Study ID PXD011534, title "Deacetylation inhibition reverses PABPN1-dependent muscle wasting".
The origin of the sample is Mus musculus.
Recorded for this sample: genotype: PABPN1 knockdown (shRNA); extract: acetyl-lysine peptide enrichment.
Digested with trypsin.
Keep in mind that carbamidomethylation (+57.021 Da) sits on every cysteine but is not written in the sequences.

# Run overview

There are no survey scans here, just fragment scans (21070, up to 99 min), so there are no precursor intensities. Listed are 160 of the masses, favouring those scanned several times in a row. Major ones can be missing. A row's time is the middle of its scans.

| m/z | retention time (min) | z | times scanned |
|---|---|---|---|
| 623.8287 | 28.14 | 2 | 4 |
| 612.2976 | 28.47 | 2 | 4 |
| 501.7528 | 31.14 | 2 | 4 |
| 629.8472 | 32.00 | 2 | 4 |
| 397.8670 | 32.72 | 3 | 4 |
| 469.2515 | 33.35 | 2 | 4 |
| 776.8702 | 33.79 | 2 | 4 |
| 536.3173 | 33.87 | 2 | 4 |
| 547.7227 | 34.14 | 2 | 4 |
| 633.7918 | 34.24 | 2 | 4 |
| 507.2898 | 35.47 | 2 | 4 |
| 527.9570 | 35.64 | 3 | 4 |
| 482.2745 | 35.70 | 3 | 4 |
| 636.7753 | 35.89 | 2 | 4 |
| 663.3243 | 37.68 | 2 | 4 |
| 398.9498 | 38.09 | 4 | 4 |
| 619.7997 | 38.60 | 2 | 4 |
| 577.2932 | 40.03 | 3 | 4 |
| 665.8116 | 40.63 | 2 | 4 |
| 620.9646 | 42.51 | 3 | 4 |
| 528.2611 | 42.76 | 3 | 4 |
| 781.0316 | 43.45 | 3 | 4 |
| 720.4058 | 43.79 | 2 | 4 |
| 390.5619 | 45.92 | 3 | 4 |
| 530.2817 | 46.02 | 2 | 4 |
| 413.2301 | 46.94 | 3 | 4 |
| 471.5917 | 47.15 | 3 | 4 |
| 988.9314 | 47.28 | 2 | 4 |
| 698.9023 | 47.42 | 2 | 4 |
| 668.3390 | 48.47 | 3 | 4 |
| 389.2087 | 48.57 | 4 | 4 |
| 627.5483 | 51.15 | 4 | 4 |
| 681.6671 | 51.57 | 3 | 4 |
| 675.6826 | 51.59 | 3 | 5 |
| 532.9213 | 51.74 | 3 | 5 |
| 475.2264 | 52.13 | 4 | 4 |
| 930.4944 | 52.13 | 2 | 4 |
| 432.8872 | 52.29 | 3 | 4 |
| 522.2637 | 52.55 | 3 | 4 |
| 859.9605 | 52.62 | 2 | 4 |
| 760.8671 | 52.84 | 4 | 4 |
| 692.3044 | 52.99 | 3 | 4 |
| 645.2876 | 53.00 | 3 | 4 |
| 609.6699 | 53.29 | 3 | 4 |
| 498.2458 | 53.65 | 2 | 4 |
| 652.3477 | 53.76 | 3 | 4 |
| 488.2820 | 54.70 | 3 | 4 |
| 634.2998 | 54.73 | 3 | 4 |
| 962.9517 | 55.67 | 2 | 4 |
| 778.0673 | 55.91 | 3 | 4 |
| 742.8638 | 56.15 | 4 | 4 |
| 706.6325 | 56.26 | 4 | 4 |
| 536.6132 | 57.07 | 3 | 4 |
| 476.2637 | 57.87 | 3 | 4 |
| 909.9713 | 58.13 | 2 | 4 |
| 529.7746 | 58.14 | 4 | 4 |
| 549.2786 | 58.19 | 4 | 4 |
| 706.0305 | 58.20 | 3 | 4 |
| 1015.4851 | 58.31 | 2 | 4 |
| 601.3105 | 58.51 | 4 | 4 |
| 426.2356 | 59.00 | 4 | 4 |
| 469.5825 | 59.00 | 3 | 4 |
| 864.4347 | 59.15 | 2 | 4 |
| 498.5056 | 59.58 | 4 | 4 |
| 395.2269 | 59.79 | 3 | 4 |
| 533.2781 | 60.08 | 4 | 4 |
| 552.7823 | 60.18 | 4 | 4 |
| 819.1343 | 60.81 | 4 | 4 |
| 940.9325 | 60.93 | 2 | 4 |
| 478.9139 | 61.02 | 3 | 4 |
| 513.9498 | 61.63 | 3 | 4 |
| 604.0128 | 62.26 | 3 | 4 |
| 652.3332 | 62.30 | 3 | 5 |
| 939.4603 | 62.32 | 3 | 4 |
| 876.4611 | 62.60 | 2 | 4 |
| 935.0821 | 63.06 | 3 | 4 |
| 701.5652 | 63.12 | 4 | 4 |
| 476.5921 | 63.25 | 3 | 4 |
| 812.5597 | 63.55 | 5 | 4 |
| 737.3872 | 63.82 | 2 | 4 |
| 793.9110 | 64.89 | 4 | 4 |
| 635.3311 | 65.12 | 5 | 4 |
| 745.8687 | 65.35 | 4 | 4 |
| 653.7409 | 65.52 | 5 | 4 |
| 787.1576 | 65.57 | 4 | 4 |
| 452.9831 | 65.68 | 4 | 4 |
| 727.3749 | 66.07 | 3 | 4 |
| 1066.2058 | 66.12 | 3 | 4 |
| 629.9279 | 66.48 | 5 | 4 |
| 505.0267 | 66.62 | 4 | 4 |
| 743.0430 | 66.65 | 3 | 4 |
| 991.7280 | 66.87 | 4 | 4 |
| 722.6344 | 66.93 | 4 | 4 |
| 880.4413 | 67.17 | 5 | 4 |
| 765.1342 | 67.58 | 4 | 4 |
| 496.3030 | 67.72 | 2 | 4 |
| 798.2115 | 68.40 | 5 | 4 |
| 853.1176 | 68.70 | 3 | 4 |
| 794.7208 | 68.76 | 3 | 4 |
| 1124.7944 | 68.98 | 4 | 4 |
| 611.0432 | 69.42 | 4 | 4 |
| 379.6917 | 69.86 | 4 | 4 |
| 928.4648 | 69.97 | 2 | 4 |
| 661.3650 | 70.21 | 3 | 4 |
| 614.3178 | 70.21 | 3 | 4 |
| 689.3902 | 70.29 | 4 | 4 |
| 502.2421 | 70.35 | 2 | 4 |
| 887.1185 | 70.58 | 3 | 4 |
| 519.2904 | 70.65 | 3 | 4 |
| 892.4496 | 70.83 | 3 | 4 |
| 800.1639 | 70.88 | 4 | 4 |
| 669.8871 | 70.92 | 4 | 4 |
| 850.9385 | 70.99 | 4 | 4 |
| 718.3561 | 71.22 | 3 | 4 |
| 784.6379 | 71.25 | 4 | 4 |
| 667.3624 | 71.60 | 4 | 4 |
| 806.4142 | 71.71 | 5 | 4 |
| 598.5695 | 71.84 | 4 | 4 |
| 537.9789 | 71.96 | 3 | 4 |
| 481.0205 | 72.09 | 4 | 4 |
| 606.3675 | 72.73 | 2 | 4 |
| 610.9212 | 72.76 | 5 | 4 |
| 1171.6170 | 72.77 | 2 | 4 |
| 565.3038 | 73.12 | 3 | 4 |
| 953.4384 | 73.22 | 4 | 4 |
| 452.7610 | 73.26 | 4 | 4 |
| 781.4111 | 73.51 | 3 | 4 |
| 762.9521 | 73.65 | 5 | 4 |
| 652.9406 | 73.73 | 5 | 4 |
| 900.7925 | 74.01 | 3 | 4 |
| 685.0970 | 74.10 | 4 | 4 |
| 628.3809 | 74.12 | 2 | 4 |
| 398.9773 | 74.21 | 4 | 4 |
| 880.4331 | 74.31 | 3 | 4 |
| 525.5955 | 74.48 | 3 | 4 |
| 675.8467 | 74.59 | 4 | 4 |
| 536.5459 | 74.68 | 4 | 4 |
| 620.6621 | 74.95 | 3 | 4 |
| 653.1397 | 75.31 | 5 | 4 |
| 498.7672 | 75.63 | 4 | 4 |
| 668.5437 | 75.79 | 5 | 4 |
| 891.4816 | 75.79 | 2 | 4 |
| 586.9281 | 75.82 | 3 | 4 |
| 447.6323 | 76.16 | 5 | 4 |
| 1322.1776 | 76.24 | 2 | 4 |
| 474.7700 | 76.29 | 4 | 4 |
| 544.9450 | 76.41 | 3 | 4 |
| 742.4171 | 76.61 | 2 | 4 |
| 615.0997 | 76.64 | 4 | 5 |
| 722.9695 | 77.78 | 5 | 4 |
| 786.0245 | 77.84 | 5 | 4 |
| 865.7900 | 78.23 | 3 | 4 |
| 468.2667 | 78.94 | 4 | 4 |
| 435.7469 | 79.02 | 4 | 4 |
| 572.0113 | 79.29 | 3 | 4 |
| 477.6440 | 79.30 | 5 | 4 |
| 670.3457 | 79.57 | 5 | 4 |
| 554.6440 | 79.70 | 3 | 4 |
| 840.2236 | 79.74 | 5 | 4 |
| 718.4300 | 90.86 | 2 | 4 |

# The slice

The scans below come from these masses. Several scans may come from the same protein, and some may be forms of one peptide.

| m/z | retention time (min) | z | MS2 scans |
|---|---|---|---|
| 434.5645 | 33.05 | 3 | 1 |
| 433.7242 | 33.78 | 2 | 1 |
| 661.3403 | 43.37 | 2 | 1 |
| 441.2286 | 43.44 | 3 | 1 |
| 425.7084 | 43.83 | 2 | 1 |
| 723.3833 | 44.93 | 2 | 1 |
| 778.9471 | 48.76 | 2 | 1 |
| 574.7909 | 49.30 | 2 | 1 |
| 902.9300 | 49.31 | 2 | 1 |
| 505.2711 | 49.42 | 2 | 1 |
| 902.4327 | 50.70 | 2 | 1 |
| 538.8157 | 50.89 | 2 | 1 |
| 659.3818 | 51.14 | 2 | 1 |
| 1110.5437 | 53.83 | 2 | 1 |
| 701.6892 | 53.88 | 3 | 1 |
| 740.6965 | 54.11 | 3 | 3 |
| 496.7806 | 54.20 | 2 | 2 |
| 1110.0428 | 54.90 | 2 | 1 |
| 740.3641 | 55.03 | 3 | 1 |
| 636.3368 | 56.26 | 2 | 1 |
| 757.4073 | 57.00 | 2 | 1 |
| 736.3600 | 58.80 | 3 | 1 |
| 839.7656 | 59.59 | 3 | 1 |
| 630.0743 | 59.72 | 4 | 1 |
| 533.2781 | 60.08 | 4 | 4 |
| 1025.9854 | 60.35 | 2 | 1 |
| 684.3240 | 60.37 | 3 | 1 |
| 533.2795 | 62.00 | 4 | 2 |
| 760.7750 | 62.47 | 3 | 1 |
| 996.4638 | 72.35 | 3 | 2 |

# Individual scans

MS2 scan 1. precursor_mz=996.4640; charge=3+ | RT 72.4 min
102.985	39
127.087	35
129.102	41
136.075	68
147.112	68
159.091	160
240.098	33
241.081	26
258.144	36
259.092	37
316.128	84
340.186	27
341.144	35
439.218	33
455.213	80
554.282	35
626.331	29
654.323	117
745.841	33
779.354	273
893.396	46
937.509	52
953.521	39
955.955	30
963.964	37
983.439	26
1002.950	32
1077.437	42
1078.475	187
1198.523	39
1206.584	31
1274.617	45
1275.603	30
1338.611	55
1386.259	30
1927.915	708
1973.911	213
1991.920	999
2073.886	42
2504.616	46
Matched peaks: y1 = 147.112 | y3 = 439.218 | y6 = 779.354 | y7 = 893.396 | y9 = 1078.475 | y1-H2O = 129.102 | y2-H2O = 258.144 | b2-H2O = 240.098 | b2-NH3 = 241.081 | int(PEI) = 340.186 | int(PNE) = 341.144 | int(PEID) = 455.213 | int(PEIDV) = 554.282 | imm Y = 136.075 | imm W = 159.091
Match: QQ[Deamidated]EEEPEIDVWELLK[Acetyl]NANPNEYEK, 0.45 / QQEEEPEIDVWELLK[Acetyl]NANPNEYEK picked at isotope +1, 0.35 / Q[Deamidated]QEEEPEIDVWELLK[Acetyl]NANPNEYEK, 0.10

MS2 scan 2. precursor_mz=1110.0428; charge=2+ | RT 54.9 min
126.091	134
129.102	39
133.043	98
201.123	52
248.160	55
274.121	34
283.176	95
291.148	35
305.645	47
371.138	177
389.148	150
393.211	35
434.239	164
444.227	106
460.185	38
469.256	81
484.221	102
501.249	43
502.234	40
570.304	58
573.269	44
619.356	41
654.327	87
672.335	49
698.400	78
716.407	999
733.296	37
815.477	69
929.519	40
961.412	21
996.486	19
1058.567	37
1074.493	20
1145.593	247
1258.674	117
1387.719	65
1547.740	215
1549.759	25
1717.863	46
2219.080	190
Matched peaks: y2 = 248.160 | y3 = 434.239 | y5 = 619.356 | y6 = 716.407 | y7 = 815.477 | y8 = 929.519 | y9 = 1058.567 | y10 = 1145.593 | y11 = 1258.674 | y12 = 1387.719 | y13 = 1547.740 | y14 = 1717.863 | b3 = 389.148 | b4 = 502.234 | b5 = 672.335 | b7 = 961.412 | b8 = 1074.493 | y1-H2O = 129.102 | y6-H2O = 698.400 | b3-H2O = 371.138 | b4-H2O = 484.221 | b5-H2O = 654.327 | a2 = 201.123 | precursor = 2219.080 | int(CL) = 274.121 | int(PGK) = 283.176 | int(CLK[Acetyl]) = 444.227 | int(K[Acetyl]CE) = 460.185 | int(PGKW) = 469.256 | int(PGKWT) = 570.304 | int(LK[Acetyl]CE) = 573.269 | imm K(ac)-NH3 = 126.091 | imm C(cam) = 133.043
Match: EVCLK[Acetyl]CEISENVPGKWTK, 0.99

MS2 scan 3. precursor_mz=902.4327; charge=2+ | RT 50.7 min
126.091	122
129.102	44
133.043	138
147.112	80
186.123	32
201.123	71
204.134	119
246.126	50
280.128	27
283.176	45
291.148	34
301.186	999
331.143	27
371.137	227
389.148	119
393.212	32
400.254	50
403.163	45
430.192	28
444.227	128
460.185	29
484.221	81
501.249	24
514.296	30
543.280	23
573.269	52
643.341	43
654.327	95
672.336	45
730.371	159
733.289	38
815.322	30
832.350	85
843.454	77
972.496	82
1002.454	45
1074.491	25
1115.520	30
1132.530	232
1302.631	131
Compared with scan 2, the neutral mass is about 415.22 Da lighter. Recurring here: scan 2's b3, b5 and b8. Moved by the same mass: that scan's y5 to 204.134 (y2 here), y6 to 301.186 (y3 here), y7 to 400.254 (y4 here), y8 to 514.296 (y5 here), y9 to 643.341 (y6 here).
Matched peaks: y1 = 147.112 | y2 = 204.134 | y3 = 301.186 | y4 = 400.254 | y5 = 514.296 | y6 = 643.341 | y7 = 730.371 | y8 = 843.454 | y9 = 972.496 | y10 = 1132.530 | y11 = 1302.631 | b3 = 389.148 | b5 = 672.336 | b8 = 1074.491 | y1-H2O = 129.102 | y2-H2O = 186.123 | y3-H2O = 283.176 | b3-H2O = 371.137 | b4-H2O = 484.221 | b5-H2O = 654.327 | a2 = 201.123 | int(K[Acetyl]C) = 331.143 | int(CEI) = 403.163 | int(SENV) = 430.192 | int(CLK[Acetyl]) = 444.227 | int(K[Acetyl]CE) = 460.185 | int(LK[Acetyl]CE) = 573.269 | imm K(ac)-NH3 = 126.091 | imm C(cam) = 133.043
Match: EVCLK[Acetyl]CEISENVPGK, 0.99

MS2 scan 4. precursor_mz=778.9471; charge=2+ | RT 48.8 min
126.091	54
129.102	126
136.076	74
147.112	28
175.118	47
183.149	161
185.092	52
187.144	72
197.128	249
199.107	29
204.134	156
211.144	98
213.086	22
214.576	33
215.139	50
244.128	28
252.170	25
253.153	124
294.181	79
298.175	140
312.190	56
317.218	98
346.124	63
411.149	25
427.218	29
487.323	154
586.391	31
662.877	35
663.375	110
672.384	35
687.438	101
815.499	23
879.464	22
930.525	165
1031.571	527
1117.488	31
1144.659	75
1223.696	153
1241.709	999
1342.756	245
Matched peaks: y1 = 147.112 | y2 = 204.134 | y3 = 317.218 | y4 = 487.323 | y5 = 586.391 | y6 = 687.438 | y7 = 815.499 | y8 = 930.525 | y9 = 1031.571 | y10 = 1144.659 | y11 = 1241.709 | y12 = 1342.756 | b2 = 215.139 | y1-H2O = 129.102 | y11-H2O = 1223.696 | y12-H2O^2+ = 662.877 | b2-H2O = 197.128 | b3-H2O = 298.175 | a2 = 187.144 | int(PL-CO) = 183.149 | int(TP) = 199.107 | int(PL) = 211.144 | int(TPL-H2O) = 294.181 | int(TPL) = 312.190 | int(PLTD) = 427.218 | imm K(ac)-NH3 = 126.091
Match: ITTPLTDQTVK[Acetyl]LGK, 0.99

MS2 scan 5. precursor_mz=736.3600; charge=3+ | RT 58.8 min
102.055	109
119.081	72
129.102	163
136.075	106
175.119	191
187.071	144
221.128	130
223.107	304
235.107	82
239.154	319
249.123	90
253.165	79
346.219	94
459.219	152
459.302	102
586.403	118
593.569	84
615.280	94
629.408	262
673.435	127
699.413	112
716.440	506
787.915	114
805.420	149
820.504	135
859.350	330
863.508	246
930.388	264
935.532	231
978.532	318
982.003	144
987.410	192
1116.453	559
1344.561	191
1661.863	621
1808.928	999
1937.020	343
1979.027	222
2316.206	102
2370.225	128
Matched peaks: y1 = 175.119 | y2 = 346.219 | y3 = 459.302 | y5 = 629.408 | y6 = 716.440 | y7 = 863.508 | y8 = 978.532 | b6 = 615.280 | b8 = 859.350 | b9 = 930.388 | b10 = 987.410 | b11 = 1116.453 | b13 = 1344.561 | y6-NH3 = 699.413 | int(GE) = 187.071 | int(FS) = 235.107 | imm E = 102.055
Match: RSGEGQEDAGELDFSGLLK[Carbamyl]R, 0.90

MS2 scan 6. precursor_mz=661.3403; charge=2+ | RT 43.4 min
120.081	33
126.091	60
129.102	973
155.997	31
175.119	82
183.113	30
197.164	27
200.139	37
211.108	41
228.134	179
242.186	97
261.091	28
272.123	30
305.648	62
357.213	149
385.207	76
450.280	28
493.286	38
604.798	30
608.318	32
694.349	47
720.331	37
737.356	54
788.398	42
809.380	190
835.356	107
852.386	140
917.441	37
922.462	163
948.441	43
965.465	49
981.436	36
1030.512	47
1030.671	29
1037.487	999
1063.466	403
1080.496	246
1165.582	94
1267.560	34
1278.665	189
Matched peaks: y1 = 175.119 | y3 = 493.286 | y4 = 608.318 | y5 = 737.356 | y6 = 852.386 | y7 = 965.465 | y8 = 1080.496 | y9^2+ = 604.798 | b2 = 242.186 | b3 = 357.213 | y5-NH3 = 720.331 | y6-NH3 = 835.356 | y7-NH3 = 948.441 | y8-NH3 = 1063.466 | imm F = 120.081
Match: LKDIDEDFK[Carbamyl]R, 0.85

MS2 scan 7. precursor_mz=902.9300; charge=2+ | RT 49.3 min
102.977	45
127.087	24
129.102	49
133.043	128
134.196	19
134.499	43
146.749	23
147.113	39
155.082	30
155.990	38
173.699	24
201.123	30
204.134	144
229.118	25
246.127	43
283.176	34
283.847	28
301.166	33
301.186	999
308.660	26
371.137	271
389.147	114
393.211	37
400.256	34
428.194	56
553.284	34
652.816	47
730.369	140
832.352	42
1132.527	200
Matched peaks: y1 = 147.113 | y2 = 204.134 | y3 = 301.186 | y4 = 400.256 | y7 = 730.369 | y10 = 1132.527 | b2 = 229.118 | b3 = 389.147 | y1-H2O = 129.102 | y3-H2O = 283.176 | b3-H2O = 371.137 | a2 = 201.123 | int(PG-CO) = 127.087 | int(PG) = 155.082 | imm C(cam) = 133.043
Match: EVCLK[Acetyl]CEISENVPGK picked at isotope +1, 0.99

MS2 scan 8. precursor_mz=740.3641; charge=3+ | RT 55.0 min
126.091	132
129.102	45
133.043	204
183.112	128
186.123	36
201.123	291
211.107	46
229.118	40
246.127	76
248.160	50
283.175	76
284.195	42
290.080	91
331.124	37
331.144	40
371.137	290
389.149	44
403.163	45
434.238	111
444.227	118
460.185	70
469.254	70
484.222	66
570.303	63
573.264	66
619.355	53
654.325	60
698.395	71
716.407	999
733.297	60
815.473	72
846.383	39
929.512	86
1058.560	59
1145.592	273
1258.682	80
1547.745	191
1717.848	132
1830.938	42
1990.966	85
Same neutral mass as scan 2, at another charge and at about the same time. Shared peaks include that scan's y6, y7, y8, y9, y10, y11, y13 and y14.
Matched peaks: y2 = 248.160 | y3 = 434.238 | y5 = 619.355 | y6 = 716.407 | y7 = 815.473 | y8 = 929.512 | y9 = 1058.560 | y10 = 1145.592 | y11 = 1258.682 | y13 = 1547.745 | y14 = 1717.848 | y15 = 1830.938 | y16 = 1990.966 | b2 = 229.118 | b3 = 389.149 | y1-H2O = 129.102 | y6-H2O = 698.395 | b2-H2O = 211.107 | b3-H2O = 371.137 | b4-H2O = 484.222 | b5-H2O = 654.325 | a2 = 201.123 | int(GK) = 186.123 | int(PGK) = 283.175 | int(LK[Acetyl]) = 284.195 | int(CE) = 290.080 | int(SEN) = 331.124 | int(K[Acetyl]C) = 331.144 | int(CEI) = 403.163 | int(CLK[Acetyl]) = 444.227 | int(K[Acetyl]CE) = 460.185 | int(PGKW) = 469.254 | int(PGKWT) = 570.303 | int(LK[Acetyl]CE) = 573.264 | imm K(ac)-NH3 = 126.091 | imm C(cam) = 133.043
Match: EVCLK[Acetyl]CEISENVPGKWTK, 0.99

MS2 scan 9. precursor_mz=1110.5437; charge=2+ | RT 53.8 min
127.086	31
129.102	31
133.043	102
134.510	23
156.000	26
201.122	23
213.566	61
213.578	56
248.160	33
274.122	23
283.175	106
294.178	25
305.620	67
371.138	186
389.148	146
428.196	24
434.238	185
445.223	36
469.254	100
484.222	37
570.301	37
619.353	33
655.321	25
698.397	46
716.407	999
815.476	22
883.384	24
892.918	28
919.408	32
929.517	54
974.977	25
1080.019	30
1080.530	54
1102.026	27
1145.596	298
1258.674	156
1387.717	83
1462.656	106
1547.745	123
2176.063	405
Matched peaks: y2 = 248.160 | y3 = 434.238 | y5 = 619.353 | y6 = 716.407 | y7 = 815.476 | y8 = 929.517 | y10 = 1145.596 | y11 = 1258.674 | y12 = 1387.717 | y13 = 1547.745 | b3 = 389.148 | y1-H2O = 129.102 | y6-H2O = 698.397 | b3-H2O = 371.138 | b4-H2O = 484.222 | a2 = 201.122 | int(CL) = 274.122 | int(PGK) = 283.175 | int(PGKW) = 469.254 | int(PGKWT) = 570.301 | imm C(cam) = 133.043
Match: EVCLK[Acetyl]CEISENVPGKWTK picked at isotope +1, 0.99

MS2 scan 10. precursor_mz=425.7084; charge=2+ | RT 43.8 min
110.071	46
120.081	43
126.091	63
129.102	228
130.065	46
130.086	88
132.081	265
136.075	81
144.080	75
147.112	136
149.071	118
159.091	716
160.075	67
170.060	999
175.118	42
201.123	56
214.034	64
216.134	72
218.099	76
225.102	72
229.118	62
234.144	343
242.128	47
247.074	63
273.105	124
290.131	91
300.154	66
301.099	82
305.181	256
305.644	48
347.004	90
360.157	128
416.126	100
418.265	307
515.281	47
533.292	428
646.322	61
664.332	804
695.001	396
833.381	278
Matched peaks: y1 = 147.112 | y2 = 234.144 | y3 = 305.181 | y4 = 418.265 | y5 = 533.292 | y6 = 664.332 | y1-H2O = 129.102 | y1-NH3 = 130.086 | y2-H2O = 216.134 | y4-NH3^2+ = 201.123 | y5-H2O = 515.281 | y6-H2O = 646.322 | a2 = 290.131 | int(DL) = 229.118 | int(MD) = 247.074 | int(DLA) = 300.154 | int(MDL) = 360.157 | imm W = 159.091
Match: WMDLASK, 0.99

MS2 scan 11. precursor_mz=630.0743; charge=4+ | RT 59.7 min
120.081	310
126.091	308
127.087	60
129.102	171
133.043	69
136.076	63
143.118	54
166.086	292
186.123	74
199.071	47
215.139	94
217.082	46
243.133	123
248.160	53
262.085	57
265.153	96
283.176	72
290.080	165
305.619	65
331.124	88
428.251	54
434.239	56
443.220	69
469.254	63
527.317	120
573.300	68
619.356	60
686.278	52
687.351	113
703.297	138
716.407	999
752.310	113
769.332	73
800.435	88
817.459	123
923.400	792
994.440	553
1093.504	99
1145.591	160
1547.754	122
Relative to scan 2, this peptide measures about 298.20 Da heavier. Recurring here: scan 2's y2, y3, y5, y6, y10 and y13. Shifted by that mass: scan 2's b3 to 687.351 (b6 here), b4 to 800.435 (b7 here).
Matched peaks: y2 = 248.160 | y3 = 434.239 | y5 = 619.356 | y6 = 716.407 | y10 = 1145.591 | y10^2+ = 573.300 | y13 = 1547.754 | b4 = 428.251 | b5 = 527.317 | b6 = 687.351 | b7 = 800.435 | y1-H2O = 129.102 | a2 = 143.118 | int(PGK) = 283.176 | int(SEN) = 331.124 | int(PGKW) = 469.254 | imm K(ac)-NH3 = 126.091 | imm C(cam) = 133.043
Match: LGKEVCLK[Acetyl]CEISENVPGKWTK, 0.99

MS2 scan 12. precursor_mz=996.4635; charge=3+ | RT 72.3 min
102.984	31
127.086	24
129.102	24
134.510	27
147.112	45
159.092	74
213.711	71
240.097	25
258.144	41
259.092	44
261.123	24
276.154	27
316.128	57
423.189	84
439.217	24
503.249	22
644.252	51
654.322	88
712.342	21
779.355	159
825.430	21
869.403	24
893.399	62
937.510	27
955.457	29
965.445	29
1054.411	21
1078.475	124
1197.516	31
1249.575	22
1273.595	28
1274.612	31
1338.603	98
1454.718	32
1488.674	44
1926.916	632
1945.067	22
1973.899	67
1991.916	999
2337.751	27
Matched peaks: y1 = 147.112 | y2 = 276.154 | y3 = 439.217 | y6 = 779.355 | y7 = 893.399 | y9 = 1078.475 | b5 = 644.252 | b10 = 1197.516 | y1-H2O = 129.102 | y2-H2O = 258.144 | b2-NH3 = 240.097 | imm W = 159.092
Match: QQEEEPEIDVWELLK[Acetyl]NANPNEYEK picked at isotope +1, 0.85

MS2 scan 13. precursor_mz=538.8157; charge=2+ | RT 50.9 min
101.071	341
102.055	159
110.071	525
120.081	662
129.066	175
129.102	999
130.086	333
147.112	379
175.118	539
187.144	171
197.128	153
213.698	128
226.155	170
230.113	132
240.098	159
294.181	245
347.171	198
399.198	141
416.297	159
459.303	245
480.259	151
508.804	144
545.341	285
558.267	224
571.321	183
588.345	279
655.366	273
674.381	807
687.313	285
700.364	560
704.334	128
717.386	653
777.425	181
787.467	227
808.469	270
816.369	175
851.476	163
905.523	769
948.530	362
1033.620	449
Matched peaks: y1 = 147.112 | y2 = 294.181 | y3 = 480.259 | y6 = 851.476 | y7 = 948.530 | b2 = 226.155 | y1-H2O = 129.102 | y1-NH3 = 130.086 | imm F = 120.081
Match: KPTVK[Carbamyl]WFK, 0.60 / K[Carbamyl]PTVKWFK, 0.30

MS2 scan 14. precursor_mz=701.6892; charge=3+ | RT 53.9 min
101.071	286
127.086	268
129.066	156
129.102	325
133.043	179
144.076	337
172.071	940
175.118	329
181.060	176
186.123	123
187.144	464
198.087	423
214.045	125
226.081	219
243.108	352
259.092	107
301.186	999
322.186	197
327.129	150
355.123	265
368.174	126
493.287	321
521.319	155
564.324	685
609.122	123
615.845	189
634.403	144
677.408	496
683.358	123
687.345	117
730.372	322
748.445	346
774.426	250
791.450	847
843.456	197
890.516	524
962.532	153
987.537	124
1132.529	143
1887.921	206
Matched peaks: y3 = 301.186 | y7 = 730.372 | y8 = 843.456 | y10 = 1132.529 | b6 = 687.345 | y1-H2O = 129.102 | y2-H2O = 186.123 | imm C(cam) = 133.043
Match: LGKEVCLK[Carbamyl]CEISENVPGK, 0.30 / LGK[Carbamyl]EVCLKCEISENVPGK, 0.10

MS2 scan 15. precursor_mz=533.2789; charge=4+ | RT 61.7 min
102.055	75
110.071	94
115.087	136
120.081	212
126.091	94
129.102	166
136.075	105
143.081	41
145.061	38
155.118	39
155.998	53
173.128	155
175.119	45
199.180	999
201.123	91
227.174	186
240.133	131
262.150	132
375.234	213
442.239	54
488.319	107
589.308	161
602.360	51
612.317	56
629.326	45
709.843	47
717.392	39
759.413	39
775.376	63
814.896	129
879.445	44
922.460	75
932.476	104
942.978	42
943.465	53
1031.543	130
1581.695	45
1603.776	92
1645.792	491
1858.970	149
Matched peaks: y4 = 442.239 | y5 = 589.308 | y6 = 759.413 | b2 = 227.174 | y1-H2O = 129.102 | b16-H2O^2+ = 932.476 | a2 = 199.180 | int(SI-CO) = 173.128 | int(SI) = 201.123 | imm H = 110.071 | imm F = 120.081 | imm K(ac)-NH3 = 126.091 | imm Y = 136.075
Match: LLASIDIDHTQYK[Acetyl]FGHTK picked at isotope +1, 0.90

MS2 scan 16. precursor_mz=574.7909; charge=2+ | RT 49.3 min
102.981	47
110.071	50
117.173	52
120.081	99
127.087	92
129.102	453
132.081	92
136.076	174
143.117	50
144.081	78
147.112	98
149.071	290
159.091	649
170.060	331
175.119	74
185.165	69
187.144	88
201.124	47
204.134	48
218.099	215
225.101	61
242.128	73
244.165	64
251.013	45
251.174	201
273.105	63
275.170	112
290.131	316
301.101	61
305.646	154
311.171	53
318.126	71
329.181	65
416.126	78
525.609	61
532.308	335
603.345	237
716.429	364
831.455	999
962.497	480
Relative to scan 10, the neutral mass is about 298.16 Da heavier. Shared peaks include that scan's y1. Moved by the same mass: scan 10's y2 to 532.308 (y5 here), y3 to 603.345 (y6 here), y4 to 716.429 (y7 here), y5 to 831.455 (y8 here), y6 to 962.497 (y9 here).
Matched peaks: y1 = 147.112 | y2 = 204.134 | y3 = 275.170 | y5 = 532.308 | y6 = 603.345 | y7 = 716.429 | y8 = 831.455 | y9 = 962.497 | b2 = 318.126 | y1-H2O = 129.102 | a2 = 290.131 | int(ASK[Acetyl]-H2O) = 311.171 | int(ASK[Acetyl]) = 329.181 | imm K(ac) = 143.117 | imm W = 159.091
Match: WMDLASK[Acetyl]AGK, 0.99

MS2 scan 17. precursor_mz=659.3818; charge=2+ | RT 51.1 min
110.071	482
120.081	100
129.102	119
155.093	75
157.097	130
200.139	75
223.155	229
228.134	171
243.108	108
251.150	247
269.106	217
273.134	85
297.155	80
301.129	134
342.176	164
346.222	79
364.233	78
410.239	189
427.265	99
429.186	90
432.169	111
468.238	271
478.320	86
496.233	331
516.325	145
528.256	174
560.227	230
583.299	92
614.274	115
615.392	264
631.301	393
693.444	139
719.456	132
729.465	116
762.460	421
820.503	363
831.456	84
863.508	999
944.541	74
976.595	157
Matched peaks: y4 = 516.325 | y5 = 615.392 | y6 = 762.460 | y7 = 863.508 | y8 = 976.595 | b2 = 157.097 | b3 = 228.134 | b4 = 342.176 | a2 = 129.102 | a3 = 200.139 | int(GAN) = 243.108 | imm F = 120.081
Match: VGANITFVAK[Carbamyl]VR, 0.90

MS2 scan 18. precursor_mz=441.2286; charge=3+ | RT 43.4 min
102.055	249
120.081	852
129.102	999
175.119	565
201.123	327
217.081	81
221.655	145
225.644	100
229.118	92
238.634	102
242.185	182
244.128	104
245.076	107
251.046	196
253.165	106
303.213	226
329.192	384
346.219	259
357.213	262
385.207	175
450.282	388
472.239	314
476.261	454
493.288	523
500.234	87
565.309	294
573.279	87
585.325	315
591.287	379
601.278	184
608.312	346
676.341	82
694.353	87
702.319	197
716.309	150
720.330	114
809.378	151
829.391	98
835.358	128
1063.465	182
The same neutral mass as scan 6, at another charge and at about the same time. The peaks in common include that scan's b2, b3, y1, y3 and y4.
Matched peaks: y1 = 175.119 | y2 = 346.219 | y3 = 493.288 | y4 = 608.312 | b2 = 242.185 | b3 = 357.213 | b5 = 585.325 | b7 = 829.391 | y2-NH3 = 329.192 | y3-NH3 = 476.261 | y3-NH3^2+ = 238.634 | y4-NH3 = 591.287 | y5-NH3 = 720.330 | y6-NH3 = 835.358 | y8-NH3 = 1063.465 | int(DI-CO) = 201.123 | int(DE-CO) = 217.081 | int(DI) = 229.118 | int(KD) = 244.128 | int(DE) = 245.076 | int(KDID) = 472.239 | imm E = 102.055 | imm F = 120.081
Match: LKDIDEDFK[Carbamyl]R, 0.85

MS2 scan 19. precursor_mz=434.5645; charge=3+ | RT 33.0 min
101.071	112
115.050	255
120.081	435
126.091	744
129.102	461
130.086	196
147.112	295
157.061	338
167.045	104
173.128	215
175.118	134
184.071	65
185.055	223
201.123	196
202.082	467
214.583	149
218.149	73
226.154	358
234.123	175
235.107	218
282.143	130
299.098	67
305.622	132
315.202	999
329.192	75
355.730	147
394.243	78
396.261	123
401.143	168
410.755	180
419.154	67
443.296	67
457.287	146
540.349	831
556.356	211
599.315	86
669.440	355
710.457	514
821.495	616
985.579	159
Matched peaks: nothing assigned
Match: no confident match

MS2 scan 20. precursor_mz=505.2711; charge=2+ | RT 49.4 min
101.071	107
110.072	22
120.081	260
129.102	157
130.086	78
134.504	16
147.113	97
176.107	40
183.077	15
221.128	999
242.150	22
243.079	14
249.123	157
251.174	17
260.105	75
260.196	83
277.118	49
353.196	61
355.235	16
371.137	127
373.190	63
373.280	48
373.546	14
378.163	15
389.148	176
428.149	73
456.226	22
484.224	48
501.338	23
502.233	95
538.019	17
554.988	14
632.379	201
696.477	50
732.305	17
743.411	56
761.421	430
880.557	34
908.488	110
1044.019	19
Matched peaks: y1 = 147.113 | y2 = 260.196 | y3 = 373.280 | y4 = 501.338 | y4^2+ = 251.174 | y5 = 632.379 | y6 = 761.421 | y7 = 908.488 | b2 = 249.123 | b3 = 378.163 | y1-H2O = 129.102 | y1-NH3 = 130.086 | y6-H2O = 743.411 | a2 = 221.128 | int(QI) = 242.150 | int(MQ) = 260.105 | int(FE) = 277.118 | int(QII) = 355.235 | int(EMQ-H2O) = 371.137 | int(MQI) = 373.190 | int(EMQ) = 389.148 | int(EMQI) = 502.233 | imm Q = 101.071 | imm F = 120.081
Match: TFEMQIIK, 0.99

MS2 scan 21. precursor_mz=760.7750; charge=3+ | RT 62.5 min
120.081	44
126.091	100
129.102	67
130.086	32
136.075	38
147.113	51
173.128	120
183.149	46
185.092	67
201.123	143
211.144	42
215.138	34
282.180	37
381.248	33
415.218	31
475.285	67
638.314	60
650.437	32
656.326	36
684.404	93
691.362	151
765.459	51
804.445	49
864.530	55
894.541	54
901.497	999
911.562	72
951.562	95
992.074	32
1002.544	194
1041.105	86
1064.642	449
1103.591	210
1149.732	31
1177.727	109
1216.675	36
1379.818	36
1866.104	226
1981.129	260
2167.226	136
Matched peaks: y1 = 147.113 | y4 = 475.285 | y6 = 691.362 | y7 = 804.445 | y8 = 901.497 | y9 = 1002.544 | y10 = 1103.591 | y11 = 1216.675 | y16 = 1866.104 | y17 = 1981.129 | y19 = 2167.226 | b2 = 201.123 | b4 = 415.218 | b6 = 684.404 | b8 = 894.541 | b9 = 1064.642 | b10 = 1177.727 | b12 = 1379.818 | y1-H2O = 129.102 | y1-NH3 = 130.086 | b3-H2O = 282.180 | a2 = 173.128 | a10 = 1149.732 | int(PL-CO) = 183.149 | int(PL) = 211.144 | int(IT) = 215.138 | int(PLK[Acetyl]) = 381.248 | int(PLTDQT) = 656.326 | imm K(ac)-NH3 = 126.091
Match: LSVDLRPLK[Acetyl]ITTPLTDQTVK, 0.99

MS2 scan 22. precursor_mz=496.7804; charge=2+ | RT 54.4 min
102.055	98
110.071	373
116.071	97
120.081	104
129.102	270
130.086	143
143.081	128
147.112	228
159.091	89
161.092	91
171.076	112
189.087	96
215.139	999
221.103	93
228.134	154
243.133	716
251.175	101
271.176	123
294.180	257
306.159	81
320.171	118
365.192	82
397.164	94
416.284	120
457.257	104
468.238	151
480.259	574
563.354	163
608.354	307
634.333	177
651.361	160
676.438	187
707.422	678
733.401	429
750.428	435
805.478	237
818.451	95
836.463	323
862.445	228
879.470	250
Matched peaks: y1 = 147.112 | y2 = 294.180 | y3 = 480.259 | y4 = 651.361 | y5 = 750.428 | y6 = 879.470 | b2 = 243.133 | y1-H2O = 129.102 | y1-NH3 = 130.086 | y4-NH3 = 634.333 | y5-NH3 = 733.401 | y6-NH3 = 862.445 | a2 = 215.139 | int(VK[Carbamyl]) = 271.176 | int(VK[Carbamyl]W) = 457.257 | imm E = 102.055 | imm F = 120.081 | imm W = 159.091
Match: LEVK[Carbamyl]WFK, 0.90

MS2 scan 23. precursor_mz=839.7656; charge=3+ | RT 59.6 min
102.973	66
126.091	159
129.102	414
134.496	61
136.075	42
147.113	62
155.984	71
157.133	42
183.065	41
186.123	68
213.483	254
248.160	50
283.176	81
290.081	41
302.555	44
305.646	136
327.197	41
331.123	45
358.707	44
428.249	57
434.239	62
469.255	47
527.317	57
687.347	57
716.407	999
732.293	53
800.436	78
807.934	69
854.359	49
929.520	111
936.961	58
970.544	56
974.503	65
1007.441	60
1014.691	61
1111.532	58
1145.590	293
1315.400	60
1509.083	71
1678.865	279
The same neutral mass as scan 11, at another charge and at about the same time. Shared peaks include that scan's b4, b5, b6, b7, y2, y3, y6 and y10.
Matched peaks: y1 = 147.113 | y2 = 248.160 | y3 = 434.239 | y6 = 716.407 | y6^2+ = 358.707 | y8 = 929.520 | y10 = 1145.590 | b4 = 428.249 | b5 = 527.317 | b6 = 687.347 | b7 = 800.436 | b8 = 970.544 | y1-H2O = 129.102 | int(GK) = 186.123 | int(PGK) = 283.176 | int(CE) = 290.081 | int(SEN) = 331.123 | int(PGKW) = 469.255 | imm K(ac)-NH3 = 126.091
Match: LGKEVCLK[Acetyl]CEISENVPGKWTK, 0.99

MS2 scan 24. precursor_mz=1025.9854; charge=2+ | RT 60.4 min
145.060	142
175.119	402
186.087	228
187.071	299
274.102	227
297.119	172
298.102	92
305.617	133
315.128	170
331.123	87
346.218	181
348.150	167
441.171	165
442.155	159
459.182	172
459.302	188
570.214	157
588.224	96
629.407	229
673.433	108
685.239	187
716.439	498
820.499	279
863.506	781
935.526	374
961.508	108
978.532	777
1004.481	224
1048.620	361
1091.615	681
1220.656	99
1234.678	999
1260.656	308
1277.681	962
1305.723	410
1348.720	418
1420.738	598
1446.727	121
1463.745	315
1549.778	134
Compared with scan 5, the neutral mass is about 156.10 Da lighter. Shared peaks include that scan's y1, y2, y3, y5, y6, y7 and y8. Moved by the same mass: that scan's b6 to 459.182 (b5 here).
Matched peaks: y1 = 175.119 | y2 = 346.218 | y3 = 459.302 | y5 = 629.407 | y6 = 716.439 | y7 = 863.506 | y8 = 978.532 | y9 = 1091.615 | y10 = 1220.656 | y11 = 1277.681 | y12 = 1348.720 | y13 = 1463.745 | b2 = 145.060 | b3 = 274.102 | b4 = 331.123 | b5 = 459.182 | b6 = 588.224 | y8-NH3 = 961.508 | y11-NH3 = 1260.656 | y13-NH3 = 1446.727 | b5-H2O = 441.171 | b5-NH3 = 442.155 | b6-H2O = 570.214 | b7-H2O = 685.239 | int(GQ) = 186.087 | int(GE) = 187.071 | int(EGQ-H2O) = 297.119 | int(EGQ) = 315.128
Match: SGEGQEDAGELDFSGLLK[Carbamyl]R, 0.90

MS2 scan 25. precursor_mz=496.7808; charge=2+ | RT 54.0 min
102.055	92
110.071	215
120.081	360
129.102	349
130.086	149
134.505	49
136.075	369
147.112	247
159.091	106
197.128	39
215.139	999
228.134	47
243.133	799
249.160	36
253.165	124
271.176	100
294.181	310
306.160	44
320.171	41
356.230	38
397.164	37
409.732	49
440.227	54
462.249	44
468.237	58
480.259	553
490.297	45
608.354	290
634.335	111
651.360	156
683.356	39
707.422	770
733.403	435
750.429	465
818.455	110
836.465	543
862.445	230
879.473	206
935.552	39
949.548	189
Same precursor as scan 22 and at about the same time. The peaks in common include scan 22's b2, y1, y2, y3, y4, y5 and y6.
Matched peaks: y1 = 147.112 | y2 = 294.181 | y3 = 480.259 | y4 = 651.360 | y5 = 750.429 | y6 = 879.473 | b2 = 243.133 | y1-H2O = 129.102 | y1-NH3 = 130.086 | y3-H2O = 462.249 | y4-NH3 = 634.335 | y5-NH3 = 733.403 | y6-NH3 = 862.445 | a2 = 215.139 | int(VK[Carbamyl]) = 271.176 | imm E = 102.055 | imm F = 120.081 | imm W = 159.091
Match: LEVK[Carbamyl]WFK, 0.90

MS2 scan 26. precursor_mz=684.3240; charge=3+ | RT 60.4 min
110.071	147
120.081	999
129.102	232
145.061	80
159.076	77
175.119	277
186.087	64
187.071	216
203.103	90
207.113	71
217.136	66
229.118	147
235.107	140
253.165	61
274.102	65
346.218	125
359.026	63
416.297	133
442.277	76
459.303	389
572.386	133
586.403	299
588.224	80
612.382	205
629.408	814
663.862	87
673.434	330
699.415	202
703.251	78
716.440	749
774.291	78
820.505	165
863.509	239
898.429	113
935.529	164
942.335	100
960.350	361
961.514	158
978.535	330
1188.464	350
The same neutral mass as scan 24, in a different charge state and at about the same time. Recurring here: that scan's b6, y1, y2, y3, y5, y6, y7 and y8.
Matched peaks: y1 = 175.119 | y2 = 346.218 | y3 = 459.303 | y4 = 572.386 | y5 = 629.408 | y6 = 716.440 | y7 = 863.509 | y8 = 978.535 | b2 = 145.061 | b3 = 274.102 | b6 = 588.224 | b7 = 703.251 | b8 = 774.291 | b10 = 960.350 | b12 = 1188.464 | y3-NH3 = 442.277 | y5-NH3 = 612.382 | y6-NH3 = 699.415 | y8-NH3 = 961.514 | b10-H2O = 942.335 | int(GE-CO) = 159.076 | int(GQ) = 186.087 | int(GE) = 187.071 | int(FS-CO) = 207.113 | int(LD) = 229.118 | int(FS) = 235.107 | imm F = 120.081
Match: SGEGQEDAGELDFSGLLK[Carbamyl]R, 0.90

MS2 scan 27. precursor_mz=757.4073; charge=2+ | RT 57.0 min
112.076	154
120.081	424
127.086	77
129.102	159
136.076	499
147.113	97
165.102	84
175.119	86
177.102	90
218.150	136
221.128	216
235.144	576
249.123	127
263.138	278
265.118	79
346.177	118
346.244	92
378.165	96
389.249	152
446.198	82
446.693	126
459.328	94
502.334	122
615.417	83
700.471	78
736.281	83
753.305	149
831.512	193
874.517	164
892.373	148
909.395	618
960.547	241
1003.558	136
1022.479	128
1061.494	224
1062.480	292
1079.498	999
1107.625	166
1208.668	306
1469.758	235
Matched peaks: y1 = 147.113 | y2 = 218.150 | y3 = 389.249 | y4 = 502.334 | y5 = 615.417 | y7 = 874.517 | y8 = 1003.558 | b2 = 263.138 | y1-H2O = 129.102 | b3-H2O = 346.177 | a2 = 235.144 | int(TFE) = 378.165 | imm F = 120.081 | imm Y = 136.076
Match: VYTFEMQIIK[Carbamyl]AK, 0.85

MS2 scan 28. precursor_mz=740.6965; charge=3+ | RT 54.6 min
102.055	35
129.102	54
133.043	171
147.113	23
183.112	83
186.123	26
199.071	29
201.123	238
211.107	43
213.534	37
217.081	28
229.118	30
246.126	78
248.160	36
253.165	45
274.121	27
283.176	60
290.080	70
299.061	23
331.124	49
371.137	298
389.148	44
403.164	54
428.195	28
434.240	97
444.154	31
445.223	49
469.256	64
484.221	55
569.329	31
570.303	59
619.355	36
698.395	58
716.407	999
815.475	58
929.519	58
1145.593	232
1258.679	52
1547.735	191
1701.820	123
Matched peaks: y1 = 147.113 | y2 = 248.160 | y3 = 434.240 | y5 = 619.355 | y6 = 716.407 | y7 = 815.475 | y8 = 929.519 | y10 = 1145.593 | y11 = 1258.679 | b2 = 229.118 | b3 = 389.148 | y1-H2O = 129.102 | y6-H2O = 698.395 | b2-H2O = 211.107 | b3-H2O = 371.137 | b4-H2O = 484.221 | a1 = 102.055 | a2 = 201.123 | int(GK) = 186.123 | int(SE-H2O) = 199.071 | int(SE) = 217.081 | int(CL-CO) = 246.126 | int(CL) = 274.121 | int(PGK) = 283.176 | int(CE) = 290.080 | int(SEN) = 331.124 | int(CEI) = 403.164 | int(PGKW) = 469.256 | int(PGKWT) = 570.303 | imm C(cam) = 133.043
Match: EVCLK[Acetyl]CEISENVPGKWTK picked at isotope +1, 0.99

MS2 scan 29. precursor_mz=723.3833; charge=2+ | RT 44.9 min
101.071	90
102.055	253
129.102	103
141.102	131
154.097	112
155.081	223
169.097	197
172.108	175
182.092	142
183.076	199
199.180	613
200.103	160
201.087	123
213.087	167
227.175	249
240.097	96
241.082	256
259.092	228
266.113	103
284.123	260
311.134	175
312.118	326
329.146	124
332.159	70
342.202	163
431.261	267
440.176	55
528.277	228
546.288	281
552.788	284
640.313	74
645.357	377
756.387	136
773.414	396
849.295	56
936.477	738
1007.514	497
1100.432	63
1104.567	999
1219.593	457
Matched peaks: y4 = 431.261 | y5 = 546.288 | y6 = 645.357 | y7 = 773.414 | y8 = 936.477 | y9 = 1007.514 | y10 = 1104.567 | y10^2+ = 552.788 | y11 = 1219.593 | b2 = 227.175 | b3 = 342.202 | y1-H2O = 129.102 | y5-H2O = 528.277 | y7-NH3 = 756.387 | a2 = 199.180 | int(PA-CO) = 141.102 | int(PA) = 169.097 | int(DP) = 213.087 | int(DPA) = 284.123 | int(PAY) = 332.159 | imm Q = 101.071
Match: ILDPAYQVDK[Acetyl]GGK, 0.90 / ILDPAYQVDKGGK[Acetyl], 0.10

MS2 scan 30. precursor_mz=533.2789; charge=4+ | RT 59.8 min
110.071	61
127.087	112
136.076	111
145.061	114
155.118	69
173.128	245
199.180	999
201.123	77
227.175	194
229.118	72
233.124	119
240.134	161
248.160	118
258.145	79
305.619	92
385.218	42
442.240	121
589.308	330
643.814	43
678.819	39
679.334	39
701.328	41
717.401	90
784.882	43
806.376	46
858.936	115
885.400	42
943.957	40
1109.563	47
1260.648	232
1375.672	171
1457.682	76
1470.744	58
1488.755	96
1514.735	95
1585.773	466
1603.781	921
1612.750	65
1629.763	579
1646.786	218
Matched peaks: y2 = 248.160 | y3 = 385.218 | y4 = 442.240 | y5 = 589.308 | b2 = 227.175 | a2 = 199.180 | imm H = 110.071 | imm Y = 136.076
Match: LLASIDIDHTQYK[Acetyl]FGHTK picked at isotope +1, 0.90

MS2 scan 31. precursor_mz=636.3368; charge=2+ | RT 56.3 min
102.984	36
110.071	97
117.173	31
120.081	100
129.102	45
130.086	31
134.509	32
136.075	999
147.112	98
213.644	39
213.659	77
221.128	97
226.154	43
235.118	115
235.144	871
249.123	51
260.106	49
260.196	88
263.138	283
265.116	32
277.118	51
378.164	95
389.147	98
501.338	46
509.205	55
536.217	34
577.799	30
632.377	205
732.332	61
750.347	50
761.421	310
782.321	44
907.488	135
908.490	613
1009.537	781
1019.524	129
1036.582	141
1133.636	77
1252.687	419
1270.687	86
Relative to scan 20, this peptide measures about 262.13 Da heavier. Recurring here: scan 20's y1, y2, y4, y5, y6 and y7.
Matched peaks: y1 = 147.112 | y2 = 260.196 | y4 = 501.338 | y5 = 632.377 | y6 = 761.421 | y7 = 908.490 | y8 = 1009.537 | b2 = 263.138 | y1-H2O = 129.102 | y1-NH3 = 130.086 | y9-H2O^2+ = 577.799 | a2 = 235.144 | int(TF-CO) = 221.128 | int(TF) = 249.123 | int(MQ) = 260.106 | int(YT) = 265.116 | int(FE) = 277.118 | int(TFE) = 378.164 | int(EMQ) = 389.147 | int(TFEM) = 509.205 | int(FEMQ) = 536.217 | imm F = 120.081 | imm Y = 136.075
Match: VYTFEMQIIK, 0.99

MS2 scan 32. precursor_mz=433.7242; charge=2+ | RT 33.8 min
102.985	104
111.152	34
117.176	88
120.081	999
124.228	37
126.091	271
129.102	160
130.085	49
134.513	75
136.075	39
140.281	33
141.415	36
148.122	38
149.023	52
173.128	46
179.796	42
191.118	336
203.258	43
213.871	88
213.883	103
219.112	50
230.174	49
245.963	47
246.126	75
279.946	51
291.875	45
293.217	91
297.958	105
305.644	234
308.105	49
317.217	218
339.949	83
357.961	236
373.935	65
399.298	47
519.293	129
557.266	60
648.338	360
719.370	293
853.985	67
Matched peaks: y2 = 317.217 | y4 = 519.293 | y5 = 648.338 | y6 = 719.370 | b2 = 219.112 | y1-H2O = 129.102 | y1-NH3 = 130.085 | a2 = 191.118 | imm F = 120.081 | imm K(ac)-NH3 = 126.091
Match: FAEAMK[Acetyl]K, 0.98

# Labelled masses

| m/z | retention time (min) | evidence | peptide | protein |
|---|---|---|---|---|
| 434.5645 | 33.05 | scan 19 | unassigned | - |
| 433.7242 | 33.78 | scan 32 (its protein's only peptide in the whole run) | FAEAMK[Acetyl]K | Aldh5a1 (rests on one peptide) |
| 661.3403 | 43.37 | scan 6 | LKDIDEDFK[Carbamyl]R | Atl2 |
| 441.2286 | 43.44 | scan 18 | LKDIDEDFK[Carbamyl]R | Atl2 |
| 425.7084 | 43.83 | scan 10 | WMDLASK | Mybpc1 |
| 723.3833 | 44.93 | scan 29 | ILDPAYQVDK[Acetyl]GGK (site uncertain) | Mybpc1 |
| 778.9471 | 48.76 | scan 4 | ITTPLTDQTVK[Acetyl]LGK | Mybpc1 |
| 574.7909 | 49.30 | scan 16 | WMDLASK[Acetyl]AGK | Mybpc1 |
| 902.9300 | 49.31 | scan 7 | EVCLK[Acetyl]CEISENVPGK picked at isotope +1 | Mybpc1 |
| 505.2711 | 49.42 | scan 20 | TFEMQIIK | Mybpc1 |
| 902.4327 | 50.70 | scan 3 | EVCLK[Acetyl]CEISENVPGK | Mybpc1 |
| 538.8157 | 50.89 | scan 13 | KPTVK[Carbamyl]WFK (site uncertain) | Mybpc1 |
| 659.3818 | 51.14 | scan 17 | VGANITFVAK[Carbamyl]VR | Mybpc1 |
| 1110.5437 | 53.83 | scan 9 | EVCLK[Acetyl]CEISENVPGKWTK picked at isotope +1 | Mybpc1 |
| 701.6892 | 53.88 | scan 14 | LGKEVCLK[Carbamyl]CEISENVPGK (only a guess) | Mybpc1, if the peptide is right |
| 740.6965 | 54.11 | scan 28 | EVCLK[Acetyl]CEISENVPGKWTK picked at isotope +1 | Mybpc1 |
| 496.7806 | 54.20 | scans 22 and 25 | LEVK[Carbamyl]WFK | Mybpc1 |
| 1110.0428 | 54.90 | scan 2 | EVCLK[Acetyl]CEISENVPGKWTK | Mybpc1 |
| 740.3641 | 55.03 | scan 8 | EVCLK[Acetyl]CEISENVPGKWTK | Mybpc1 |
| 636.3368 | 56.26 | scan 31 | VYTFEMQIIK | Mybpc1 |
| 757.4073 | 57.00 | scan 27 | VYTFEMQIIK[Carbamyl]AK | Mybpc1 |
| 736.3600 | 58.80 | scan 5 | RSGEGQEDAGELDFSGLLK[Carbamyl]R | Mybpc1 |
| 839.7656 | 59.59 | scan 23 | LGKEVCLK[Acetyl]CEISENVPGKWTK | Mybpc1 |
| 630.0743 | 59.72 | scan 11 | LGKEVCLK[Acetyl]CEISENVPGKWTK | Mybpc1 |
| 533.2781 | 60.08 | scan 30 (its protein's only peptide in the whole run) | LLASIDIDHTQYK[Acetyl]FGHTK picked at isotope +1 | Myh3 (rests on one peptide) |
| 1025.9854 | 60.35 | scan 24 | SGEGQEDAGELDFSGLLK[Carbamyl]R | Mybpc1 |
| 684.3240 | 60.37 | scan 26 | SGEGQEDAGELDFSGLLK[Carbamyl]R | Mybpc1 |
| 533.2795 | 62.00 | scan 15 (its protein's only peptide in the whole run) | LLASIDIDHTQYK[Acetyl]FGHTK picked at isotope +1 | Myh3 (rests on one peptide) |
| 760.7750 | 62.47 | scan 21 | LSVDLRPLK[Acetyl]ITTPLTDQTVK | Mybpc1 |
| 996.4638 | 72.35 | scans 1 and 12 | QQEEEPEIDVWELLK[Acetyl]NANPNEYEK picked at isotope +1 | Mybpc1 |

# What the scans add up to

- Scans 1, 2, 3, 4, 5, 7, 8, 9, 10, 11, 12, 13, 16, 17, 20, 21, 22, 23, 24, 25, 26, 27, 28, 29 and 31: 17 peptides of Myosin-binding protein C, slow-type (Mybpc1, A0A571BEN1). These scans cover residues 58-69, 76-83, 86-95, 109-120, 164-183, 188-211, 244-256, 268-274 and 413-453 of its 1139 residues. Scan 14 may belong here too.